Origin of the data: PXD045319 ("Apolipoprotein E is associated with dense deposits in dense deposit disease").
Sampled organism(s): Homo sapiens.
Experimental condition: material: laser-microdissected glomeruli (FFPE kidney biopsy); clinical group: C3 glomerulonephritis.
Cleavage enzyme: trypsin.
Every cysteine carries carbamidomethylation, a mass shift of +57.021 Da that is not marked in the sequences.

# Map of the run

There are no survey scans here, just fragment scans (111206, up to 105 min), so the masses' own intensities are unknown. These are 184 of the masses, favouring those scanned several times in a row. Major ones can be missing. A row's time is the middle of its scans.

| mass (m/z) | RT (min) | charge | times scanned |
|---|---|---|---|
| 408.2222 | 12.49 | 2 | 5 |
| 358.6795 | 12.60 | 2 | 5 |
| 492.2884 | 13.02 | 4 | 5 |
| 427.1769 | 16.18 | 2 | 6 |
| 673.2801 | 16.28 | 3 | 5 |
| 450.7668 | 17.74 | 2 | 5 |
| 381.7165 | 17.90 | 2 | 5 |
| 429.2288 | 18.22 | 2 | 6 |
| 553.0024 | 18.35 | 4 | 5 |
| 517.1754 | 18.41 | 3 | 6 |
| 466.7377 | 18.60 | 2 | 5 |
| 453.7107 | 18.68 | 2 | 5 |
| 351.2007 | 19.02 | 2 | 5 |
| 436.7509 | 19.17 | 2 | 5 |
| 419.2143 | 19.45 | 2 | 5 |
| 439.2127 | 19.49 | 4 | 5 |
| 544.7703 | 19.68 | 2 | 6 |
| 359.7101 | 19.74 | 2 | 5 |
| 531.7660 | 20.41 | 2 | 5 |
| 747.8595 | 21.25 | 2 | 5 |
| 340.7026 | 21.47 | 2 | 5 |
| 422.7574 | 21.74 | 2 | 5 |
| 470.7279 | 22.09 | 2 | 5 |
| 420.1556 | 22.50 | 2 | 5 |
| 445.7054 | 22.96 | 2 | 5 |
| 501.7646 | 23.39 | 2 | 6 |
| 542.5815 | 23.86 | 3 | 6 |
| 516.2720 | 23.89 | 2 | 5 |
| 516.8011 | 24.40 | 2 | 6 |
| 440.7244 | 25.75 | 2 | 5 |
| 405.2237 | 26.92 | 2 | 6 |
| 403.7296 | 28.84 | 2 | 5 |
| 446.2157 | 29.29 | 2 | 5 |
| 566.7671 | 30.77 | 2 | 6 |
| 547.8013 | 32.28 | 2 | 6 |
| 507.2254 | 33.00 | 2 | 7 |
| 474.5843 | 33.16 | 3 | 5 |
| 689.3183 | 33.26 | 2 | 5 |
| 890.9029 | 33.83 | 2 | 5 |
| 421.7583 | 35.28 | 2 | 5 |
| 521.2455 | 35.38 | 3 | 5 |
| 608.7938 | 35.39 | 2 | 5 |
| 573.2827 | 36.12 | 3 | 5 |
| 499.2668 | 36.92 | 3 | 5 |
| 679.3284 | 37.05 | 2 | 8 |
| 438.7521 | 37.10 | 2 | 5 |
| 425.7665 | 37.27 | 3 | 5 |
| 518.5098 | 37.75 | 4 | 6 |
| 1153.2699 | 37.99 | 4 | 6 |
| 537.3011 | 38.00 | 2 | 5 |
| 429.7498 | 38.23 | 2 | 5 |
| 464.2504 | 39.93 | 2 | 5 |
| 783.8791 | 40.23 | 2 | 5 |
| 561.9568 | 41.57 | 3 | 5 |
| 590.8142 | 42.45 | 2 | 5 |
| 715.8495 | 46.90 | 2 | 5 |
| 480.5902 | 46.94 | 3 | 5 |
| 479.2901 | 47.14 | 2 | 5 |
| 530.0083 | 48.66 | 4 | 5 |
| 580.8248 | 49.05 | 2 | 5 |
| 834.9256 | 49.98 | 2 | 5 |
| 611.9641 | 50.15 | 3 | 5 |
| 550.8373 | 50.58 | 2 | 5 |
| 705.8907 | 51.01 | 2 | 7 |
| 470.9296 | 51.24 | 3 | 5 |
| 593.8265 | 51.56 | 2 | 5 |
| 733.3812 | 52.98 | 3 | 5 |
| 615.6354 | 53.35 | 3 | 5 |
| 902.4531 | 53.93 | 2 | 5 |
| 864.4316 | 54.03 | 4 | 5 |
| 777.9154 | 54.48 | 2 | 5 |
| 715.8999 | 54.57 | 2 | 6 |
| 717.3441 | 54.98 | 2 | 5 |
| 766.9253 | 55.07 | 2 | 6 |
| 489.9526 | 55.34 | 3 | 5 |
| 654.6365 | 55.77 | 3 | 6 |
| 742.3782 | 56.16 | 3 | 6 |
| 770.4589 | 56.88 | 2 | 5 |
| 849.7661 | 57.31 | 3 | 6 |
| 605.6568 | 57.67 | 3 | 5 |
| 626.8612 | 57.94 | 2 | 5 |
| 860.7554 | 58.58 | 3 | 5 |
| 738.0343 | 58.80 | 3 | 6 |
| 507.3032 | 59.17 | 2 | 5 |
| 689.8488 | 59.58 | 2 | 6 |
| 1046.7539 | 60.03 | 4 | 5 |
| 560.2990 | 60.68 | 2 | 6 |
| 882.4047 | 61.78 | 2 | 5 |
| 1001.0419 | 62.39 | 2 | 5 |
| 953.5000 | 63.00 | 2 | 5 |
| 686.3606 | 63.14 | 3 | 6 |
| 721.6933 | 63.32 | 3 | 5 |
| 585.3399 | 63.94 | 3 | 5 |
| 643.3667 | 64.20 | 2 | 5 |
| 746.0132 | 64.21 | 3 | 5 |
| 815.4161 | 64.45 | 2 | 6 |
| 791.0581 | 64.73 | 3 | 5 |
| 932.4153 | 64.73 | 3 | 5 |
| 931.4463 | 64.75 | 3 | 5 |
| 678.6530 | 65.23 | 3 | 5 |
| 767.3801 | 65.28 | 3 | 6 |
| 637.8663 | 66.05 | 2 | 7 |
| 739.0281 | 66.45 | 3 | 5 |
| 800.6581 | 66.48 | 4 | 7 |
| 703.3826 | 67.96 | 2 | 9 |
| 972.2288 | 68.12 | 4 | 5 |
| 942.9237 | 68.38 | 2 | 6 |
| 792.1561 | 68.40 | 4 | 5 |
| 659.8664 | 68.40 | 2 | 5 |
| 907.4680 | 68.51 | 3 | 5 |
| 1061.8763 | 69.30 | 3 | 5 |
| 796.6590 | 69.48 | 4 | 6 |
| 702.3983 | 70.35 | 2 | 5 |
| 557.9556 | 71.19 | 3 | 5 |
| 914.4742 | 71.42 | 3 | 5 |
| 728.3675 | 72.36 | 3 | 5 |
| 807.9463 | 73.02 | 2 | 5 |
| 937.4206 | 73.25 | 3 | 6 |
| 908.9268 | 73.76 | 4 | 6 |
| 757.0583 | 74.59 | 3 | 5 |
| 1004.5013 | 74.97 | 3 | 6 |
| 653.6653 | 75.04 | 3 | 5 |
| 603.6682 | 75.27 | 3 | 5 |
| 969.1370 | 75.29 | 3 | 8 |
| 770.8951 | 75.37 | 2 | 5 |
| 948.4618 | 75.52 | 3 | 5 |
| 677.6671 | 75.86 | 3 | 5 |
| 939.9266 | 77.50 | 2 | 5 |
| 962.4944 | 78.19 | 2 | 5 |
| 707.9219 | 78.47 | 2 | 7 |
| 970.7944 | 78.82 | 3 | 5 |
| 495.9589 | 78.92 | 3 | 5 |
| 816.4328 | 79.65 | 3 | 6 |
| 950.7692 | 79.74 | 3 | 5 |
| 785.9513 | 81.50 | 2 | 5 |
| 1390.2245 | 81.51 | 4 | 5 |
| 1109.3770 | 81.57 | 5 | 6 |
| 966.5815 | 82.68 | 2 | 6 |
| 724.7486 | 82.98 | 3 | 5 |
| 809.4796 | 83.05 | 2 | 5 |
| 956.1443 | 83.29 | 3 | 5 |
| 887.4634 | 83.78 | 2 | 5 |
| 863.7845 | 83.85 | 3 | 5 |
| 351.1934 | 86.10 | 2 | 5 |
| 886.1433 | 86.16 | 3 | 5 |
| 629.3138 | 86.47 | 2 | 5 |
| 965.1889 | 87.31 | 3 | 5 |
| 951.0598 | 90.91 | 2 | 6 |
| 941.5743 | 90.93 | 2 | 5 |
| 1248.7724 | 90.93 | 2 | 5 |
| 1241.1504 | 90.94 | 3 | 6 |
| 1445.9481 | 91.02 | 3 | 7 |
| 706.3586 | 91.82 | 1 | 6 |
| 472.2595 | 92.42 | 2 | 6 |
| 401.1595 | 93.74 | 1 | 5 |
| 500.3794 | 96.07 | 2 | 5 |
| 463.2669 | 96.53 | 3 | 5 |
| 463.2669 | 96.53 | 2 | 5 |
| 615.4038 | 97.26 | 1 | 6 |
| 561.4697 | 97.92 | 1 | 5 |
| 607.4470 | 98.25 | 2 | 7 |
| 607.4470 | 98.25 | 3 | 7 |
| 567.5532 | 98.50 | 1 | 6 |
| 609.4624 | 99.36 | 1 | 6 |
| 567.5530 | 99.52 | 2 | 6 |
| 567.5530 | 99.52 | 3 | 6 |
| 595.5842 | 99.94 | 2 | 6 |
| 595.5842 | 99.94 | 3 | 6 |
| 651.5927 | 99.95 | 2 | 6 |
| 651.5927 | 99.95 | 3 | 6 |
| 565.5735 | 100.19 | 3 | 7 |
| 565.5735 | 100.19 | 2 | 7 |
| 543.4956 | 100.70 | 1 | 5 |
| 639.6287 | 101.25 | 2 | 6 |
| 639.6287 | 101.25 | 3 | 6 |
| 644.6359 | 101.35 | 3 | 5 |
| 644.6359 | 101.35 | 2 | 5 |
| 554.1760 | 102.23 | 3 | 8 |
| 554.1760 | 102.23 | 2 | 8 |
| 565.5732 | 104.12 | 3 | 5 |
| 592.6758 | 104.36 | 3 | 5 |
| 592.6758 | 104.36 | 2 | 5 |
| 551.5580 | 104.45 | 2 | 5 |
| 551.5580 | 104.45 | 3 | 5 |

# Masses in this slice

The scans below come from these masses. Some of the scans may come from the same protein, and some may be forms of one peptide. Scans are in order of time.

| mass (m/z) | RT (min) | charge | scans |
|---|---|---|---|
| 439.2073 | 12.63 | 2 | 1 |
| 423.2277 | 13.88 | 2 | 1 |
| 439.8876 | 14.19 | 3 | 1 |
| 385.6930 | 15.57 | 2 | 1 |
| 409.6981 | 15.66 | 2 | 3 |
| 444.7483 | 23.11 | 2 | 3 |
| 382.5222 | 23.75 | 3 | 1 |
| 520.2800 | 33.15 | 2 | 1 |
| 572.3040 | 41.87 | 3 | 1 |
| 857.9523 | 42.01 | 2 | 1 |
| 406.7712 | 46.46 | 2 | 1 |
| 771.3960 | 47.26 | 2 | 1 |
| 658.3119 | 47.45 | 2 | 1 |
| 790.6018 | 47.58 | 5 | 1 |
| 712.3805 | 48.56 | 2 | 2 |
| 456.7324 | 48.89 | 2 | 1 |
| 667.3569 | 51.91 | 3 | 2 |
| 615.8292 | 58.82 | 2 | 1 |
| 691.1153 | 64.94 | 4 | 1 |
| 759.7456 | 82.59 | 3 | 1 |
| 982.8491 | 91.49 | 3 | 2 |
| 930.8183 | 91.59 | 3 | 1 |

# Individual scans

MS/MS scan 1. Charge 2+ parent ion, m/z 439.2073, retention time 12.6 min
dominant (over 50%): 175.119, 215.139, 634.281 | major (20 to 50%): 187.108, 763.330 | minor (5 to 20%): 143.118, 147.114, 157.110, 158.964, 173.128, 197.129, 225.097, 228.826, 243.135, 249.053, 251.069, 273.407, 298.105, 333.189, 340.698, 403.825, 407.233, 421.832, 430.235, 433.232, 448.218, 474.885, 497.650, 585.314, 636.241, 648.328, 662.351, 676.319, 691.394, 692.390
Candidate: unknown

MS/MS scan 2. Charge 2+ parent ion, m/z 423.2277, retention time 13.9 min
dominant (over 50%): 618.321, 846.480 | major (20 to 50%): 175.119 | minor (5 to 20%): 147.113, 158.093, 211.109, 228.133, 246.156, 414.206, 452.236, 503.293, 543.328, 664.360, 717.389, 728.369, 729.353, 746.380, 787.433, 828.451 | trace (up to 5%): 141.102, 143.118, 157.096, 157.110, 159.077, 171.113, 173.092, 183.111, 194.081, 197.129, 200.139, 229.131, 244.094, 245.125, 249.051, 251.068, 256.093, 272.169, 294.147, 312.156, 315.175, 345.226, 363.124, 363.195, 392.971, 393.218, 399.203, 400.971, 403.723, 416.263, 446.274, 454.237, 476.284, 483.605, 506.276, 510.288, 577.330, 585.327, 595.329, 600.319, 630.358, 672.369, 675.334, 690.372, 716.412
Candidate: VQDSAVAR
Probability correct: 0.99
Source protein: Multimerin-2 (MMRN2, Q9H8L6)
Peak identities: 143.118 internal AV-CO | 157.110 y1-H2O | 158.093 y1-NH3 | 159.077 internal SA | 171.113 internal AV | 175.119 y1 | 200.139 a2 | 211.109 b2-NH3 | 228.133 b2 | 229.131 y2-NH3 | 244.094 internal QD | 246.156 y2 | 345.226 y3 | 416.263 y4 | 503.293 y5 | 618.321 y6 | 728.369 y7-H2O | 729.353 y7-NH3 | 746.380 y7

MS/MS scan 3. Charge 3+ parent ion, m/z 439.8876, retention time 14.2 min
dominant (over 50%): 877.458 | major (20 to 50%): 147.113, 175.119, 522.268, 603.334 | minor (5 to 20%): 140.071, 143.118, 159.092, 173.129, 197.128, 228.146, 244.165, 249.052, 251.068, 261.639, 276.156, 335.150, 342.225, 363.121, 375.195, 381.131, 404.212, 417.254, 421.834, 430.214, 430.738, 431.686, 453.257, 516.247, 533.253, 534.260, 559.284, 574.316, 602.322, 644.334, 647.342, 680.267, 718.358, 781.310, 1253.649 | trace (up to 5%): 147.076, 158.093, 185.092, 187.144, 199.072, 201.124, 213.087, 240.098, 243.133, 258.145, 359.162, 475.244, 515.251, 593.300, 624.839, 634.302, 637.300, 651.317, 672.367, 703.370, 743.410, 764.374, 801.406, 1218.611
Candidate: RAPQM(ox)DWNRK
Probability correct: 0.99
Source protein: Na(+)/H(+) exchange regulatory cofactor NHE-RF2 (NHERF2, Q15599)
Peak identities: 147.113 y1 | 159.092 immonium W | 228.146 b2 | 417.254 y3 | 453.257 b4 | 603.334 y4 | 651.317 b6-CH4SO | 718.358 y5

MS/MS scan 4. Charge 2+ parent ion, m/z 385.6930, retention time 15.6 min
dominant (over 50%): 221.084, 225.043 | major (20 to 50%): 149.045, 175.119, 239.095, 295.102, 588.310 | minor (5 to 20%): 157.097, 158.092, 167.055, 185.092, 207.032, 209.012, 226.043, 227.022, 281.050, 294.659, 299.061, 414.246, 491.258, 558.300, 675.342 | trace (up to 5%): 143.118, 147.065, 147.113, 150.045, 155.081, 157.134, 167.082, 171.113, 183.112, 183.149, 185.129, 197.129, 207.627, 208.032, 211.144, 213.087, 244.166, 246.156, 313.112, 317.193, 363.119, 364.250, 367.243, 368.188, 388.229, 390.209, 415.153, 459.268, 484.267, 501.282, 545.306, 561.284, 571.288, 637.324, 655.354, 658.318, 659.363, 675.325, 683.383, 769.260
Candidate: DPGSPAAR
Probability correct: 0.90
Source protein: Na(+)/H(+) exchange regulatory cofactor NHE-RF2 (NHERF2, Q15599)
Peak identities: 158.092 y1-NH3 | 175.119 y1 | 185.092 a2 | 207.627 y4^2 | 213.087 b2 | 246.156 y2 | 317.193 y3 | 414.246 y4 | 501.282 y5 | 558.300 y6 | 655.354 y7

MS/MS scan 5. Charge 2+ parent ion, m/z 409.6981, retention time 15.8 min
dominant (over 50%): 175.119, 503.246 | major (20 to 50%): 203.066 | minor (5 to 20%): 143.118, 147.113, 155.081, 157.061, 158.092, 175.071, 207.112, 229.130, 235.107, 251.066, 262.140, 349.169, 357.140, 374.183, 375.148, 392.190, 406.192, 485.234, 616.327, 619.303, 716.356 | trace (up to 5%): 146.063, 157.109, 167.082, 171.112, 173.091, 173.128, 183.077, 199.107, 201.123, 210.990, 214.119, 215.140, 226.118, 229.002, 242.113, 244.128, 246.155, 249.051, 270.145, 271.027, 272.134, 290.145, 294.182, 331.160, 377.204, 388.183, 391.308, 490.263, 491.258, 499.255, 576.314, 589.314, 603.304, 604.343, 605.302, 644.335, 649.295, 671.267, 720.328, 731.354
Candidate: SDLPGSDK
Probability correct: 0.99
Source protein: Na(+)/H(+) exchange regulatory cofactor NHE-RF2 (NHERF2, Q15599)
Peak identities: 147.113 y1 | 155.081 internal PG | 175.071 a2 | 203.066 b2 | 242.113 internal PGS | 244.128 y2-H2O | 262.140 y2 | 331.160 y3-H2O | 349.169 y3 | 357.140 internal PGSD | 388.183 y4-H2O | 406.192 y4 | 485.234 y5-H2O | 503.246 y5 | 616.327 y6 | 731.354 y7

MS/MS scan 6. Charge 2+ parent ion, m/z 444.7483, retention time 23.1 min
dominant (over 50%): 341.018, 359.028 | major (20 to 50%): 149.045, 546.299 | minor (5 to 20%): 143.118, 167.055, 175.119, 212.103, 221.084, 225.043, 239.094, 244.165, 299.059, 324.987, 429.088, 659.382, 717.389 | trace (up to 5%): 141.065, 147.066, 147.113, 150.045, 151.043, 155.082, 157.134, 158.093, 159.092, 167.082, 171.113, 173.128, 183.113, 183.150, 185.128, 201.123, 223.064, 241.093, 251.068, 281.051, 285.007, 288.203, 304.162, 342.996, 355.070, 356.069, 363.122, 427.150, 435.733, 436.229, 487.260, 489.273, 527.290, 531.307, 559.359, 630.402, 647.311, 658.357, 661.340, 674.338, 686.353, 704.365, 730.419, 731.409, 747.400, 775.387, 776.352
Candidate: GTALGGGSIR
Probability correct: 0.90
Source protein: WAS/WASL-interacting protein family member 1 (WIPF1, O43516)
Peak identities: 141.065 b2-H2O | 158.093 y1-NH3 | 175.119 y1 | 212.103 b3-H2O | 288.203 y2 | 489.273 y5 | 546.299 y6 | 659.382 y7 | 730.419 y8

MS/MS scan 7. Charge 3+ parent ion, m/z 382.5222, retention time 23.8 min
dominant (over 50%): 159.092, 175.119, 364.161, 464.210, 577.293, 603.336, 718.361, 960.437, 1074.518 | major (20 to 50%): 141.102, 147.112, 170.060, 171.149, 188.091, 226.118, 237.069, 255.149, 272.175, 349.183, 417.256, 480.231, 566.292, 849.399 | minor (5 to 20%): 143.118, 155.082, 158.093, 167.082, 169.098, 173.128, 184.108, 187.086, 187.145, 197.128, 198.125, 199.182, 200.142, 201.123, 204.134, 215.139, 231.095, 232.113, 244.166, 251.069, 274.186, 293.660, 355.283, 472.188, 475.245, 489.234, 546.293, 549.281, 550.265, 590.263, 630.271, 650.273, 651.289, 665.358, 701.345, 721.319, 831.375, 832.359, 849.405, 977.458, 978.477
Against scan 3, this peptide measures about 172.10 Da lighter. Shared peaks include scan 3's y1, y3, y4 and y5.
Candidate: APQMDWNRK
Probability correct: 0.99
Source protein: Na(+)/H(+) exchange regulatory cofactor NHE-RF2 (NHERF2, Q15599)
Peak identities: 141.102 a2 | 147.112 y1 | 159.092 immonium W | 169.098 b2 | 293.660 y4-NH3^2 | 417.256 y3 | 472.188 internal PQMD | 480.231 y7-H2O^2 | 489.234 y7^2 | 603.336 y4 | 718.361 y5 | 849.405 y6 | 960.437 y7-NH3 | 977.458 y7 | 1074.518 y8

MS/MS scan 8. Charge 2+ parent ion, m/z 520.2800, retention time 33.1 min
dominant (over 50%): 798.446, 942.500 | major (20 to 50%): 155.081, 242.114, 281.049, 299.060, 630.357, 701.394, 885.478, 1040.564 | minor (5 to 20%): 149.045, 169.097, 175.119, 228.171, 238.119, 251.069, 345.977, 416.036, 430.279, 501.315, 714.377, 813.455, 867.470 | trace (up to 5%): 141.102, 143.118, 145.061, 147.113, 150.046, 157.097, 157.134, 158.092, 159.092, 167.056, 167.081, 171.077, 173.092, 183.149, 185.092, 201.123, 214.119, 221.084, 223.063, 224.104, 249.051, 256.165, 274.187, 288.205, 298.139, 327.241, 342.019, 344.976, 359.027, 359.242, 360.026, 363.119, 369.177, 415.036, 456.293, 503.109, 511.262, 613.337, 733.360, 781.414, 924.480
Candidate: PGSPAEAAALR
Probability correct: 0.99
Source protein: Na(+)/H(+) exchange regulatory cofactor NHE-RF2 (NHERF2, Q15599)
Peak identities: 141.102 internal PA-CO | 145.061 internal GS | 155.081 b2 | 157.097 internal SP-CO | 158.092 y1-NH3 | 167.081 internal SP-H2O | 169.097 internal PA | 175.119 y1 | 185.092 internal SP | 214.119 a3 | 224.104 b3-H2O | 242.114 b3 | 256.165 internal AAL | 288.205 y2 | 298.139 internal PAE | 359.242 y3 | 369.177 internal PAEA | 430.279 y4 | 501.315 y5 | 630.357 y6 | 701.394 y7 | 781.414 y8-NH3 | 798.446 y8 | 867.470 y9-H2O | 885.478 y9 | 942.500 y10

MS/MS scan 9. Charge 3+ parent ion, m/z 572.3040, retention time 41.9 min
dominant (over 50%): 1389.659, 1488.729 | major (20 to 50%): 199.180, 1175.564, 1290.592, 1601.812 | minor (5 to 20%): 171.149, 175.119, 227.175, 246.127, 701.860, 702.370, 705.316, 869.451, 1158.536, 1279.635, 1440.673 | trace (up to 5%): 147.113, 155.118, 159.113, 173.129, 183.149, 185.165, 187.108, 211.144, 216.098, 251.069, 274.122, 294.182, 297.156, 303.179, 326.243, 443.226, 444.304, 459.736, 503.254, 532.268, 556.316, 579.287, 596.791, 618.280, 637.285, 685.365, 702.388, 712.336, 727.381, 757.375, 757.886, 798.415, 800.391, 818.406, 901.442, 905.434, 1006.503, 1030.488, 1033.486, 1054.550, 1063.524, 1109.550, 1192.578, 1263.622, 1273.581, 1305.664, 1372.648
Candidate: LLVVDQETDEELRR
Probability correct: 0.99
Source protein: Na(+)/H(+) exchange regulatory cofactor NHE-RF2 (NHERF2, Q15599)
Peak identities: 175.119 y1 | 199.180 a2 | 227.175 b2 | 326.243 b3 | 444.304 y3 | 459.736 y7^2 | 556.316 y4-NH3 | 579.287 y9-H2O^2 | 637.285 y10-NH3^2 | 685.365 y5-NH3 | 702.388 y5 | 800.391 y6-NH3 | 901.442 y7-NH3 | 1030.488 y8-NH3 | 1158.536 y9-NH3 | 1175.564 y9 | 1290.592 y10 | 1389.659 y11 | 1488.729 y12 | 1601.812 y13
Apparently also in the isolation window: QISNLQQSISDAEQR/3 at m/z 572.96, with 303.179 y2 | 443.226 b4 | 503.254 y4 | 618.280 y5 | 705.316 y6 | 905.434 y8 | 1033.486 y9

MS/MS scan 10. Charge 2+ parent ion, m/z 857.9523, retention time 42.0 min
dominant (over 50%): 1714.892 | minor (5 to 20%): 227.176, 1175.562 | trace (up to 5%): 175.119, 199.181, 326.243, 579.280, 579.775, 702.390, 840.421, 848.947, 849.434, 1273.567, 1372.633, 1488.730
The same neutral mass as scan 9, in a different charge state and at about the same time. Shared peaks include that scan's b2, b3, y1, y5, y9 and y12.
Candidate: LLVVDQETDEELRR
Probability correct: 0.90
Source protein: Na(+)/H(+) exchange regulatory cofactor NHE-RF2 (NHERF2, Q15599)
Peak identities: 175.119 y1 | 199.181 a2 | 227.176 b2 | 326.243 b3 | 579.280 y9-H2O^2 | 579.775 y9-NH3^2 | 702.390 y5 | 848.947 precursor-H2O^2 | 849.434 precursor-NH3^2 | 1175.562 y9 | 1273.567 y10-NH3 | 1372.633 y11-NH3 | 1488.730 y12 | 1714.892 precursor

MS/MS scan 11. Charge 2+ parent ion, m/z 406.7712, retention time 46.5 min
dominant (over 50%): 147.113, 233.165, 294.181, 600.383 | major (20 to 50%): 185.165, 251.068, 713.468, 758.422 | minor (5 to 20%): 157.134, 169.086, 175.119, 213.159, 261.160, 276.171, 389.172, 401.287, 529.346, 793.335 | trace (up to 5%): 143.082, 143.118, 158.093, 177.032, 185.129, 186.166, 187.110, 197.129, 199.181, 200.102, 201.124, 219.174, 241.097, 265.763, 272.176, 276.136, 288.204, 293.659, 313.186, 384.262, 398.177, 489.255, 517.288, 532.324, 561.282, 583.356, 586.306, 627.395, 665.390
Candidate: VLAQLLR
Probability correct: 0.99
Source protein: Complement component C1q receptor (CD93, Q9NPY3) (or a close relative)
Peak identities: 158.093 y1-NH3 | 175.119 y1 | 185.165 a2 | 186.166 a2+i | 213.159 b2 | 288.204 y2 | 313.186 internal LAQ | 384.262 y3-NH3 | 401.287 y3 | 529.346 y4 | 583.356 y5-NH3 | 600.383 y5 | 713.468 y6

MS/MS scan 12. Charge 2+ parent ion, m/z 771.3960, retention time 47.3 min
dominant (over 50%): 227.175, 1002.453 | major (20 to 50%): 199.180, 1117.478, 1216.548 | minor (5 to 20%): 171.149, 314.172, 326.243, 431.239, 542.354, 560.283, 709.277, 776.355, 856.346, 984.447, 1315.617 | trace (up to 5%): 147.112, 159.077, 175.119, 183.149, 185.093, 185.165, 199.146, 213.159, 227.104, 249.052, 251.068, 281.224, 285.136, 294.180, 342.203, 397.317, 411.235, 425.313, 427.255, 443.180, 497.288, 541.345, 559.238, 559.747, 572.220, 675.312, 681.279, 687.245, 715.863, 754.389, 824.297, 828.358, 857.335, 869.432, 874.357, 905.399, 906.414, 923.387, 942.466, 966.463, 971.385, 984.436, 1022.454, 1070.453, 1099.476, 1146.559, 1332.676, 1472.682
Candidate: LLVVDPETDEHFK
Probability correct: 0.99
Source protein: Na(+)/H(+) exchange regulatory cofactor NHE-RF2 (NHERF2, Q15599)
Peak identities: 147.112 y1 | 185.165 internal LV-CO | 199.180 a2 | 213.159 internal LV | 227.104 internal PE | 227.175 b2 | 285.136 internal HF | 294.180 y2 | 314.172 internal VVD | 326.243 b3 | 397.317 a4 | 425.313 b4 | 427.255 internal LVVD | 431.239 y3 | 443.180 internal DPET | 559.238 y9^2 | 560.283 y4 | 572.220 internal PETDE | 675.312 y5 | 709.277 internal PETDEH | 776.355 y6 | 905.399 y7 | 984.447 y8-H2O | 1002.453 y8 | 1099.476 y9-H2O | 1117.478 y9 | 1216.548 y10 | 1315.617 y11

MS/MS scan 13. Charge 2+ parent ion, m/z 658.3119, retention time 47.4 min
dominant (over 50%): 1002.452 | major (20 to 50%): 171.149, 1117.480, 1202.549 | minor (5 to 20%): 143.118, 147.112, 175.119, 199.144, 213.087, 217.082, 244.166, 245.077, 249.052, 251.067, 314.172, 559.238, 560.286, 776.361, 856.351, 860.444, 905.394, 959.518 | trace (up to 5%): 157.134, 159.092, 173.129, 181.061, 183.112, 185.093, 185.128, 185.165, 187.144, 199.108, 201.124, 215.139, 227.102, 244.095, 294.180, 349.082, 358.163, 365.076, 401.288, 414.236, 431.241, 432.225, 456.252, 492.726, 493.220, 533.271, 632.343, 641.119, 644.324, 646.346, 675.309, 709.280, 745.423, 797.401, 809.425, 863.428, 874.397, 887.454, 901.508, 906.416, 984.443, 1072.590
Compared with scan 12, this peptide measures about 226.17 Da lighter. Shared peaks include scan 12's y3, y4, y5, y6, y7, y8, y9 and y9^2. Shifted by that mass: that scan's b4 to 199.144 (b2 here).
Candidate: VVDPETDEHFK
Probability correct: 0.99
Source protein: Na(+)/H(+) exchange regulatory cofactor NHE-RF2 (NHERF2, Q15599)
Peak identities: 147.112 y1 | 171.149 a2 | 185.093 internal DP-CO | 199.108 internal PE-CO | 199.144 b2 | 213.087 internal DP | 217.082 internal TD | 227.102 internal PE | 245.077 internal DE | 294.180 y2 | 314.172 b3 | 431.241 y3 | 492.726 y8-H2O^2 | 493.220 y8-NH3^2 | 559.238 y9^2 | 560.286 y4 | 675.309 y5 | 709.280 internal PETDEH | 776.361 y6 | 905.394 y7 | 984.443 y8-H2O | 1002.452 y8 | 1117.480 y9

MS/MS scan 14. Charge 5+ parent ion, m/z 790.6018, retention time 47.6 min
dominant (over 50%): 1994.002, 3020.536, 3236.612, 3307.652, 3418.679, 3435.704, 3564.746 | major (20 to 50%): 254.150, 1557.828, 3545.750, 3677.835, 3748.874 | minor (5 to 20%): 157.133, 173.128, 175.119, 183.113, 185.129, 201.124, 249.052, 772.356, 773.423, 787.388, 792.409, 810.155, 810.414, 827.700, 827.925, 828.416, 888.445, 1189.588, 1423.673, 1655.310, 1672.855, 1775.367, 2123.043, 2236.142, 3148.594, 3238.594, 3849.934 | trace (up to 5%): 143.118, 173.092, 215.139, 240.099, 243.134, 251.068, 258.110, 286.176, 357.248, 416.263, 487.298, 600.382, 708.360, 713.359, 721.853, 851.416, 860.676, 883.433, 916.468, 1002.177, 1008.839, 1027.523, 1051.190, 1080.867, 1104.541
Candidate: VTALEQASEPPRPAEHLEPSHDAGREEAATTALAGLAR
Probability correct: 0.90
Source protein: Multimerin-2 (MMRN2, Q9H8L6)
Peak identities: 157.133 internal AL-CO | 173.092 internal TA | 173.128 a2 | 175.119 y1 | 183.113 b2-H2O | 185.129 internal AL | 201.124 b2 | 215.139 internal LE-CO | 240.099 internal EQ-H2O | 243.134 internal LE | 254.150 b3-H2O | 258.110 internal EQ | 286.176 internal TAL | 416.263 y4 | 487.298 y5 | 600.382 y6 | 708.360 y21^3 | 827.925 y17-H2O^2 | 828.416 y17-NH3^2 | 1557.828 y16 | 1672.855 y17 | 1994.002 y20 | 2123.043 y21 | 2236.142 y22 | 3020.536 y29 | 3236.612 y31 | 3307.652 y32 | 3418.679 y33-NH3 | 3435.704 y33 | 3564.746 y34 | 3677.835 y35 | 3748.874 y36 | 3849.934 y37

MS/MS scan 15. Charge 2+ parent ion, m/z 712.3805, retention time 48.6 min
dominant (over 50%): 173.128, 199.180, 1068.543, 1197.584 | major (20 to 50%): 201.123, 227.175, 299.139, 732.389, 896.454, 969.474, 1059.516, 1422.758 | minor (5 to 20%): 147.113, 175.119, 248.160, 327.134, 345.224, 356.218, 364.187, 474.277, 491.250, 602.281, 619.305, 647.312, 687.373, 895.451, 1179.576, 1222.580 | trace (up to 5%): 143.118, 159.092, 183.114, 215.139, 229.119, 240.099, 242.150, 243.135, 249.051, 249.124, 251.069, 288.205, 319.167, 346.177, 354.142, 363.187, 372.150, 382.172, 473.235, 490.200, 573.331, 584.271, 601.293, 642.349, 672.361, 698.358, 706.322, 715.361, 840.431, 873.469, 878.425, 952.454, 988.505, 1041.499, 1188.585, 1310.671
Candidate: LIEVN(-nh3)GQNVEGLR
Probability correct: 0.40
Next best: LIEVNGQ(-nh3)NVEGLR 0.30
Same sequence; the site is what is uncertain.
Source protein: Na(+)/H(+) exchange regulatory cofactor NHE-RF2 (NHERF2, Q15599), if the peptide is right
Peak identities (best match): 175.119 y1 | 199.180 a2 | 201.123 internal EV-CO | 215.139 internal IE-CO | 227.175 b2 | 229.119 internal EV | 243.135 internal IE | 288.205 y2 | 345.224 y3 | 356.218 b3 | 382.172 internal VN(-nh3)GQ | 573.331 y5 | 687.373 y6 | 952.454 y9-NH3 | 969.474 y9 | 1068.543 y10 | 1179.576 y11-H2O | 1197.584 y11 | 1310.671 y12

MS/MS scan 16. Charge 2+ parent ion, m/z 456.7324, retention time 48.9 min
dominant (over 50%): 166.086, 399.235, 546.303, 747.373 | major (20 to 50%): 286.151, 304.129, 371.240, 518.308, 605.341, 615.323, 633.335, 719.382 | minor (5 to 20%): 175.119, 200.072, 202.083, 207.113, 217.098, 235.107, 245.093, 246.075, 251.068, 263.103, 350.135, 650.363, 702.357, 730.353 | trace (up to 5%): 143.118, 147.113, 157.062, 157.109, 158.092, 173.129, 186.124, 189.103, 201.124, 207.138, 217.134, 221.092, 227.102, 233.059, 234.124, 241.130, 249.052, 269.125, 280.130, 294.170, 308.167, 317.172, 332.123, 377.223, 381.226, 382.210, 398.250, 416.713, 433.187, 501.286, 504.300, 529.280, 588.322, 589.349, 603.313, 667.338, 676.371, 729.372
Candidate: REIFSNF
Probability correct: 0.99
Source protein: Na(+)/H(+) exchange regulatory cofactor NHE-RF2 (NHERF2, Q15599)
Peak identities: 166.086 y1 | 202.083 internal SN | 207.113 internal FS-CO | 217.098 internal FS-H2O | 235.107 internal FS | 263.103 y2-NH3 | 269.125 b2-NH3 | 280.130 y2 | 286.151 b2 | 308.167 b5-H2O^2 | 317.172 b5^2 | 350.135 y3-NH3 | 371.240 a3 | 381.226 b3-H2O | 382.210 b3-NH3 | 399.235 b3 | 518.308 a4 | 529.280 b4-NH3 | 546.303 b4 | 605.341 a5 | 615.323 b5-H2O | 633.335 b5 | 719.382 a6 | 729.372 b6-H2O | 730.353 b6-NH3 | 747.373 b6

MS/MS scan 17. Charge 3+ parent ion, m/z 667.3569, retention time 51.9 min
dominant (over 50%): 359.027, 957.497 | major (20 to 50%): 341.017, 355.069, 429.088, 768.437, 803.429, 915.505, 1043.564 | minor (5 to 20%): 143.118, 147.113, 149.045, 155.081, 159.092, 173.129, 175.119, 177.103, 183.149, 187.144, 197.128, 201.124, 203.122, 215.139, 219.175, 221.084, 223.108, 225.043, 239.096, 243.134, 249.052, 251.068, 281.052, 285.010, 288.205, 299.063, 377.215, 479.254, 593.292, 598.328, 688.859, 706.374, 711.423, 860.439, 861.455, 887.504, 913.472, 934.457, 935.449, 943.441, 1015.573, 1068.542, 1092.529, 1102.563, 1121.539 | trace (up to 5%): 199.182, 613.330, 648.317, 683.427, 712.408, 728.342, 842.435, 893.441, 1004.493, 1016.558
Candidate: RELQALGFQPGPITDTTR
Probability correct: 0.99
Source protein: LEM domain-containing protein 2 (LEMD2, Q8NC56)
Peak identities: 175.119 y1 | 377.215 y3 | 479.254 y9^2 | 593.292 y5 | 598.328 b5 | 706.374 y6 | 711.423 b6 | 768.437 b7 | 803.429 y7 | 842.435 y8-H2O | 860.439 y8 | 887.504 a8 | 913.472 b17^2 | 915.505 b8 | 957.497 y9 | 1015.573 a9 | 1043.564 b9 | 1068.542 y10-NH3

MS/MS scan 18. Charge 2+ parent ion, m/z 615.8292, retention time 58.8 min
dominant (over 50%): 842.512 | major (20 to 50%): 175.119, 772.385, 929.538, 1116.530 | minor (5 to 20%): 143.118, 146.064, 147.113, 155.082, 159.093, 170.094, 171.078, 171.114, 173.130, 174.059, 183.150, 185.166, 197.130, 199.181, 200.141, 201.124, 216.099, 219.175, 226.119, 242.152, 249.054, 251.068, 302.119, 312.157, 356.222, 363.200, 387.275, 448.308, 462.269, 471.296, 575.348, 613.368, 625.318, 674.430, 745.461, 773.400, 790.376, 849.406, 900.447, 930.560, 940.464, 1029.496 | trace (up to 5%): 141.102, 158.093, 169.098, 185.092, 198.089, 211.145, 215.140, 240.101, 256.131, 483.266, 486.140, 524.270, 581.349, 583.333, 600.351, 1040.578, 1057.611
Candidate: (ac)-MQSPAVLVTSR
Probability correct: 0.99
Source protein: HCLS1-binding protein 3 (HS1BP3, Q53T59)
Peak identities: 146.064 a1 | 158.093 y1-NH3 | 174.059 b1 | 175.119 y1 | 256.131 internal SPA | 302.119 b2 | 363.200 y3 | 462.269 y4 | 575.348 y5 | 674.430 y6 | 745.461 y7 | 842.512 y8 | 929.538 y9 | 1040.578 y10-NH3 | 1057.611 y10

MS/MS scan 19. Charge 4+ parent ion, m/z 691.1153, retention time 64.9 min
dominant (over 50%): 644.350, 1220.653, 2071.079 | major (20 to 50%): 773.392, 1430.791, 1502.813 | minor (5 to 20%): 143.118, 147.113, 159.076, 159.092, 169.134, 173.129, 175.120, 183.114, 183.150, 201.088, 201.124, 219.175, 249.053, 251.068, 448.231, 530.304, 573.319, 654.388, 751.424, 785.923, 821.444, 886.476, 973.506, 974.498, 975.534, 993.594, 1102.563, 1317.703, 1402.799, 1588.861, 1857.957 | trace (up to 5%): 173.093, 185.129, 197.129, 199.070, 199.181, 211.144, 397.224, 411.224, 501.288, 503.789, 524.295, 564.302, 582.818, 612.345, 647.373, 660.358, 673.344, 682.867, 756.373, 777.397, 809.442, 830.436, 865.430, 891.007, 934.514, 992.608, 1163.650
Candidate: RYPLPGHLASAGPLASAESLEPVSWR
Probability correct: 0.99
Source protein: Tensin-2 (TNS2, Q63HR2)
Peak identities: 159.076 internal AS | 159.092 immonium W | 169.134 internal PV-CO | 173.093 internal AE-CO | 173.129 internal SL-CO | 175.120 y1 | 183.114 internal SL-H2O | 183.150 internal PL-CO | 185.129 internal LA | 197.129 internal PV | 201.088 internal AE | 201.124 internal SL | 211.144 internal PL | 411.224 b7^2 | 448.231 y3 | 501.288 b15^3 | 530.304 b4 | 573.319 b11-H2O^2 | 644.350 y5 | 751.424 b15^2 | 756.373 y6-NH3 | 773.392 y6 | 785.923 b16-H2O^2 | 821.444 b7 | 830.436 b17^2 | 886.476 y7 | 934.514 b8 | 973.506 y8 | 1102.563 y9 | 1163.650 b11 | 1220.653 b12 | 1317.703 b13 | 1402.799 a14 | 1430.791 b14 | 1588.861 b16 | 1857.957 b19-H2O

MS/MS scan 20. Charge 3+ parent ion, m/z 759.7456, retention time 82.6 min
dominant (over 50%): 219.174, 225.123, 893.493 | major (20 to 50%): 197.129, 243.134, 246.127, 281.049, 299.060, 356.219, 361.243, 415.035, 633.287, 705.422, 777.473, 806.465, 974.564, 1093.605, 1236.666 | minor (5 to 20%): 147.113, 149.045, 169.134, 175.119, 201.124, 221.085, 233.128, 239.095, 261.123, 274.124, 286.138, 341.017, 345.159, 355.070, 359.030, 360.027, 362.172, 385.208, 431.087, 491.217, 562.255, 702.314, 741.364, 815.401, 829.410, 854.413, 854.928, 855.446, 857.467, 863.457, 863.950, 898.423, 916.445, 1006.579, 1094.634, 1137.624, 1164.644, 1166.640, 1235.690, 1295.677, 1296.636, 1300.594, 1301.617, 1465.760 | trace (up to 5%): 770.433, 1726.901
Candidate: (ac)-SLLPVPYTEAASLSTGSTVTIK
Probability correct: 0.99
Source protein: Galectin-10 (CLC, Q05315)
Peak identities: 147.113 y1 | 225.123 b2-H2O | 243.134 b2 | 356.219 b3 | 361.243 y3 | 362.172 internal PYT | 491.217 internal PYTE | 562.255 internal PYTEA | 633.287 internal PYTEAA | 705.422 y7 | 806.465 y8 | 854.928 y17-NH3^2 | 863.457 y17^2 | 893.493 y9 | 1006.579 y10 | 1093.605 y11 | 1164.644 y12 | 1235.690 y13 | 1465.760 y15

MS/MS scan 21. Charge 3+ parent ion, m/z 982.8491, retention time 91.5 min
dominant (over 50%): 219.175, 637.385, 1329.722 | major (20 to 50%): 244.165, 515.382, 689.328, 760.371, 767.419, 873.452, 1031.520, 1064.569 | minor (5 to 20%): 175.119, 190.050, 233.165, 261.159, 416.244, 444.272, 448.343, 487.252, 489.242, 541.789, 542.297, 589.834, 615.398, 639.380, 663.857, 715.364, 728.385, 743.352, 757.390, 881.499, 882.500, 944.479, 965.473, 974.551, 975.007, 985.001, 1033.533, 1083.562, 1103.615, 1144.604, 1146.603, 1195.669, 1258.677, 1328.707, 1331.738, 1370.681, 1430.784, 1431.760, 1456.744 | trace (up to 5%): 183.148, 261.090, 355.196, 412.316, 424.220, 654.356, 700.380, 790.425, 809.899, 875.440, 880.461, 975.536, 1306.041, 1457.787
Candidate: K(fo)SGEKPLLGGSLMEYAILSAIAAMNEPK
Probability correct: 0.75
Next best: KSGEK(fo)PLLGGSLMEYAILSAIAAMNEPK 0.10
Same sequence; the site is what is uncertain.
Source protein: Heterochromatin protein 1-binding protein 3 (HP1BP3, Q5SSJ5)
Peak identities (best match): 244.165 y2 | 355.196 y3-H2O | 487.252 y4 | 541.789 b11^2 | 589.834 b12-NH3^2 | 663.857 b13^2 | 689.328 y6 | 728.385 b14^2 | 743.352 y7-NH3 | 760.371 y7 | 809.899 b15^2 | 873.452 y8 | 881.499 b8 | 882.500 b8+i | 944.479 y9 | 1031.520 y10 | 1033.533 y20^2 | 1064.569 b11-H2O | 1144.604 y11 | 1146.603 y22^2 | 1195.669 b12 | 1328.707 y13

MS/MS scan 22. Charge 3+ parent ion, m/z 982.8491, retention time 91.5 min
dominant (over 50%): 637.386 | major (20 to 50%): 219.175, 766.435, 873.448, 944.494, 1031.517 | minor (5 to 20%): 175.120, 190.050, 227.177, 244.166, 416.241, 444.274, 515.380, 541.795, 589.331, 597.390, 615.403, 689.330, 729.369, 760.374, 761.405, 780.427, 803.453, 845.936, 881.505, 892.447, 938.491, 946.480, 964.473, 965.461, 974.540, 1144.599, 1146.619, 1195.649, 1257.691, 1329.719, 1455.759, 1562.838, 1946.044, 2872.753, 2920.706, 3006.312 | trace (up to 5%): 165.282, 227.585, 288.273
Candidate: K(fo)SGEKPLLGGSLMEYAILSAIAAMNEPK
Probability correct: 0.25
Next best: KSGEK(fo)PLLGGSLMEYAILSAIAAMNEPK 0.15
Same sequence; the site is what is uncertain.
Source protein: Heterochromatin protein 1-binding protein 3 (HP1BP3, Q5SSJ5), if the peptide is right
Peak identities (best match): 244.166 y2 | 541.795 b11^2 | 589.331 b12-H2O^2 | 689.330 y6 | 760.374 y7 | 873.448 y8 | 881.505 b8 | 944.494 y9 | 1031.517 y10 | 1144.599 y11 | 1146.619 y22^2 | 1195.649 b12 | 1257.691 y12 | 1455.759 b14

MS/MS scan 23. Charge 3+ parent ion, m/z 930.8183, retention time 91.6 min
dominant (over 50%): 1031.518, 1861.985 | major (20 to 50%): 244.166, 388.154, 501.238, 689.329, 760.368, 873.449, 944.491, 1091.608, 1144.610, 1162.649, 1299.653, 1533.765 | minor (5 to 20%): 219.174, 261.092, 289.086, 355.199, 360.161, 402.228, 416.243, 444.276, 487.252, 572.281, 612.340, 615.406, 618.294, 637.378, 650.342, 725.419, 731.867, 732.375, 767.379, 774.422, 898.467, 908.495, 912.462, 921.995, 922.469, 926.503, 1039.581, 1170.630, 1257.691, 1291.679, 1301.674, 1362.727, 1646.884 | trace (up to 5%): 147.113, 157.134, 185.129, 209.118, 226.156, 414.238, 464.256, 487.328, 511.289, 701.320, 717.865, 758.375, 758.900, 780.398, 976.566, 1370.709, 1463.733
Candidate: SGEKPLLGGSLMEYAILSAIAAMNEPK
Probability correct: 0.99
Source protein: Heterochromatin protein 1-binding protein 3 (HP1BP3, Q5SSJ5)
Peak identities: 147.113 y1 | 157.134 internal AI-CO | 185.129 internal AI | 226.156 y2-H2O | 244.166 y2 | 261.092 internal ME | 355.199 y3-H2O | 487.252 y4 | 511.289 b11-H2O^2 | 612.340 b6 | 618.294 y5 | 650.342 b13^2 | 689.329 y6 | 725.419 b7 | 731.867 b14^2 | 732.375 b14^2+i | 758.375 b15-H2O^2 | 760.368 y7 | 767.379 b15^2 | 873.449 y8 | 908.495 b10-H2O | 926.503 b10 | 944.491 y9 | 1031.518 y10 | 1039.581 b11 | 1144.610 y11 | 1170.630 b12 | 1257.691 y12 | 1299.653 b13 | 1533.765 b15

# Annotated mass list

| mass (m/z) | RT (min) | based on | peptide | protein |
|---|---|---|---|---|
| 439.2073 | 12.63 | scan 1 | unknown | - |
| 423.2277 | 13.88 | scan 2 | VQDSAVAR | MMRN2 |
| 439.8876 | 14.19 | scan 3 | RAPQM(ox)DWNRK | NHERF2 |
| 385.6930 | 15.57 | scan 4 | DPGSPAAR | NHERF2 |
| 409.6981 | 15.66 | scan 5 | SDLPGSDK | NHERF2 |
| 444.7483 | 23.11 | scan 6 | GTALGGGSIR | WIPF1 |
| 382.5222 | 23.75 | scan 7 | APQMDWNRK | NHERF2 |
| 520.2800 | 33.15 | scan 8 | PGSPAEAAALR | NHERF2 |
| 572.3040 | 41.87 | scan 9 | LLVVDQETDEELRR | NHERF2 |
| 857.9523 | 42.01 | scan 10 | LLVVDQETDEELRR | NHERF2 |
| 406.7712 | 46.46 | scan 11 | VLAQLLR | CD93 (or a close relative) |
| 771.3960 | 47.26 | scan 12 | LLVVDPETDEHFK | NHERF2 |
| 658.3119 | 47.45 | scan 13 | VVDPETDEHFK | NHERF2 |
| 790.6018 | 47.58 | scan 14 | VTALEQASEPPRPAEHLEPSHDAGREEAATTALAGLAR | MMRN2 |
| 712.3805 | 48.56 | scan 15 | LIEVN(-nh3)GQNVEGLR (only a guess) | NHERF2, if the peptide is right |
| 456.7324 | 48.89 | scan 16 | REIFSNF | NHERF2 |
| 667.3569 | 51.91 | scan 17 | RELQALGFQPGPITDTTR | LEMD2 |
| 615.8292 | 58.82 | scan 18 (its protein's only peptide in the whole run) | (ac)-MQSPAVLVTSR | HS1BP3 (rests on one peptide) |
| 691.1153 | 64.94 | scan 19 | RYPLPGHLASAGPLASAESLEPVSWR | TNS2 |
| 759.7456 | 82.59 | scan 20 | (ac)-SLLPVPYTEAASLSTGSTVTIK | CLC |
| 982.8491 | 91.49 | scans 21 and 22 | K(fo)SGEKPLLGGSLMEYAILSAIAAMNEPK (site uncertain) | HP1BP3 |
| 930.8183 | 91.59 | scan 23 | SGEKPLLGGSLMEYAILSAIAAMNEPK | HP1BP3 |

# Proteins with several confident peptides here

- Scans 2 and 14: 2 peptides of Multimerin-2 (MMRN2, Q9H8L6). These scans cover residues 276-283 and 662-699 of its 949 residues.
- Scans 3, 4, 5, 7, 8, 9, 10, 12, 13 and 16: 9 peptides of Na(+)/H(+) exchange regulatory cofactor NHE-RF2 (NHERF2, Q15599). These scans cover residues 41-51, 85-98, 180-187, 225-237, 275-282 and 321-337 of its 337 residues. Scan 15 may belong here too.
- Scans 21 and 23: 2 peptides of Heterochromatin protein 1-binding protein 3 (HP1BP3, Q5SSJ5). These scans cover residues 330-357 of its 553 residues. Scan 22 may belong here too.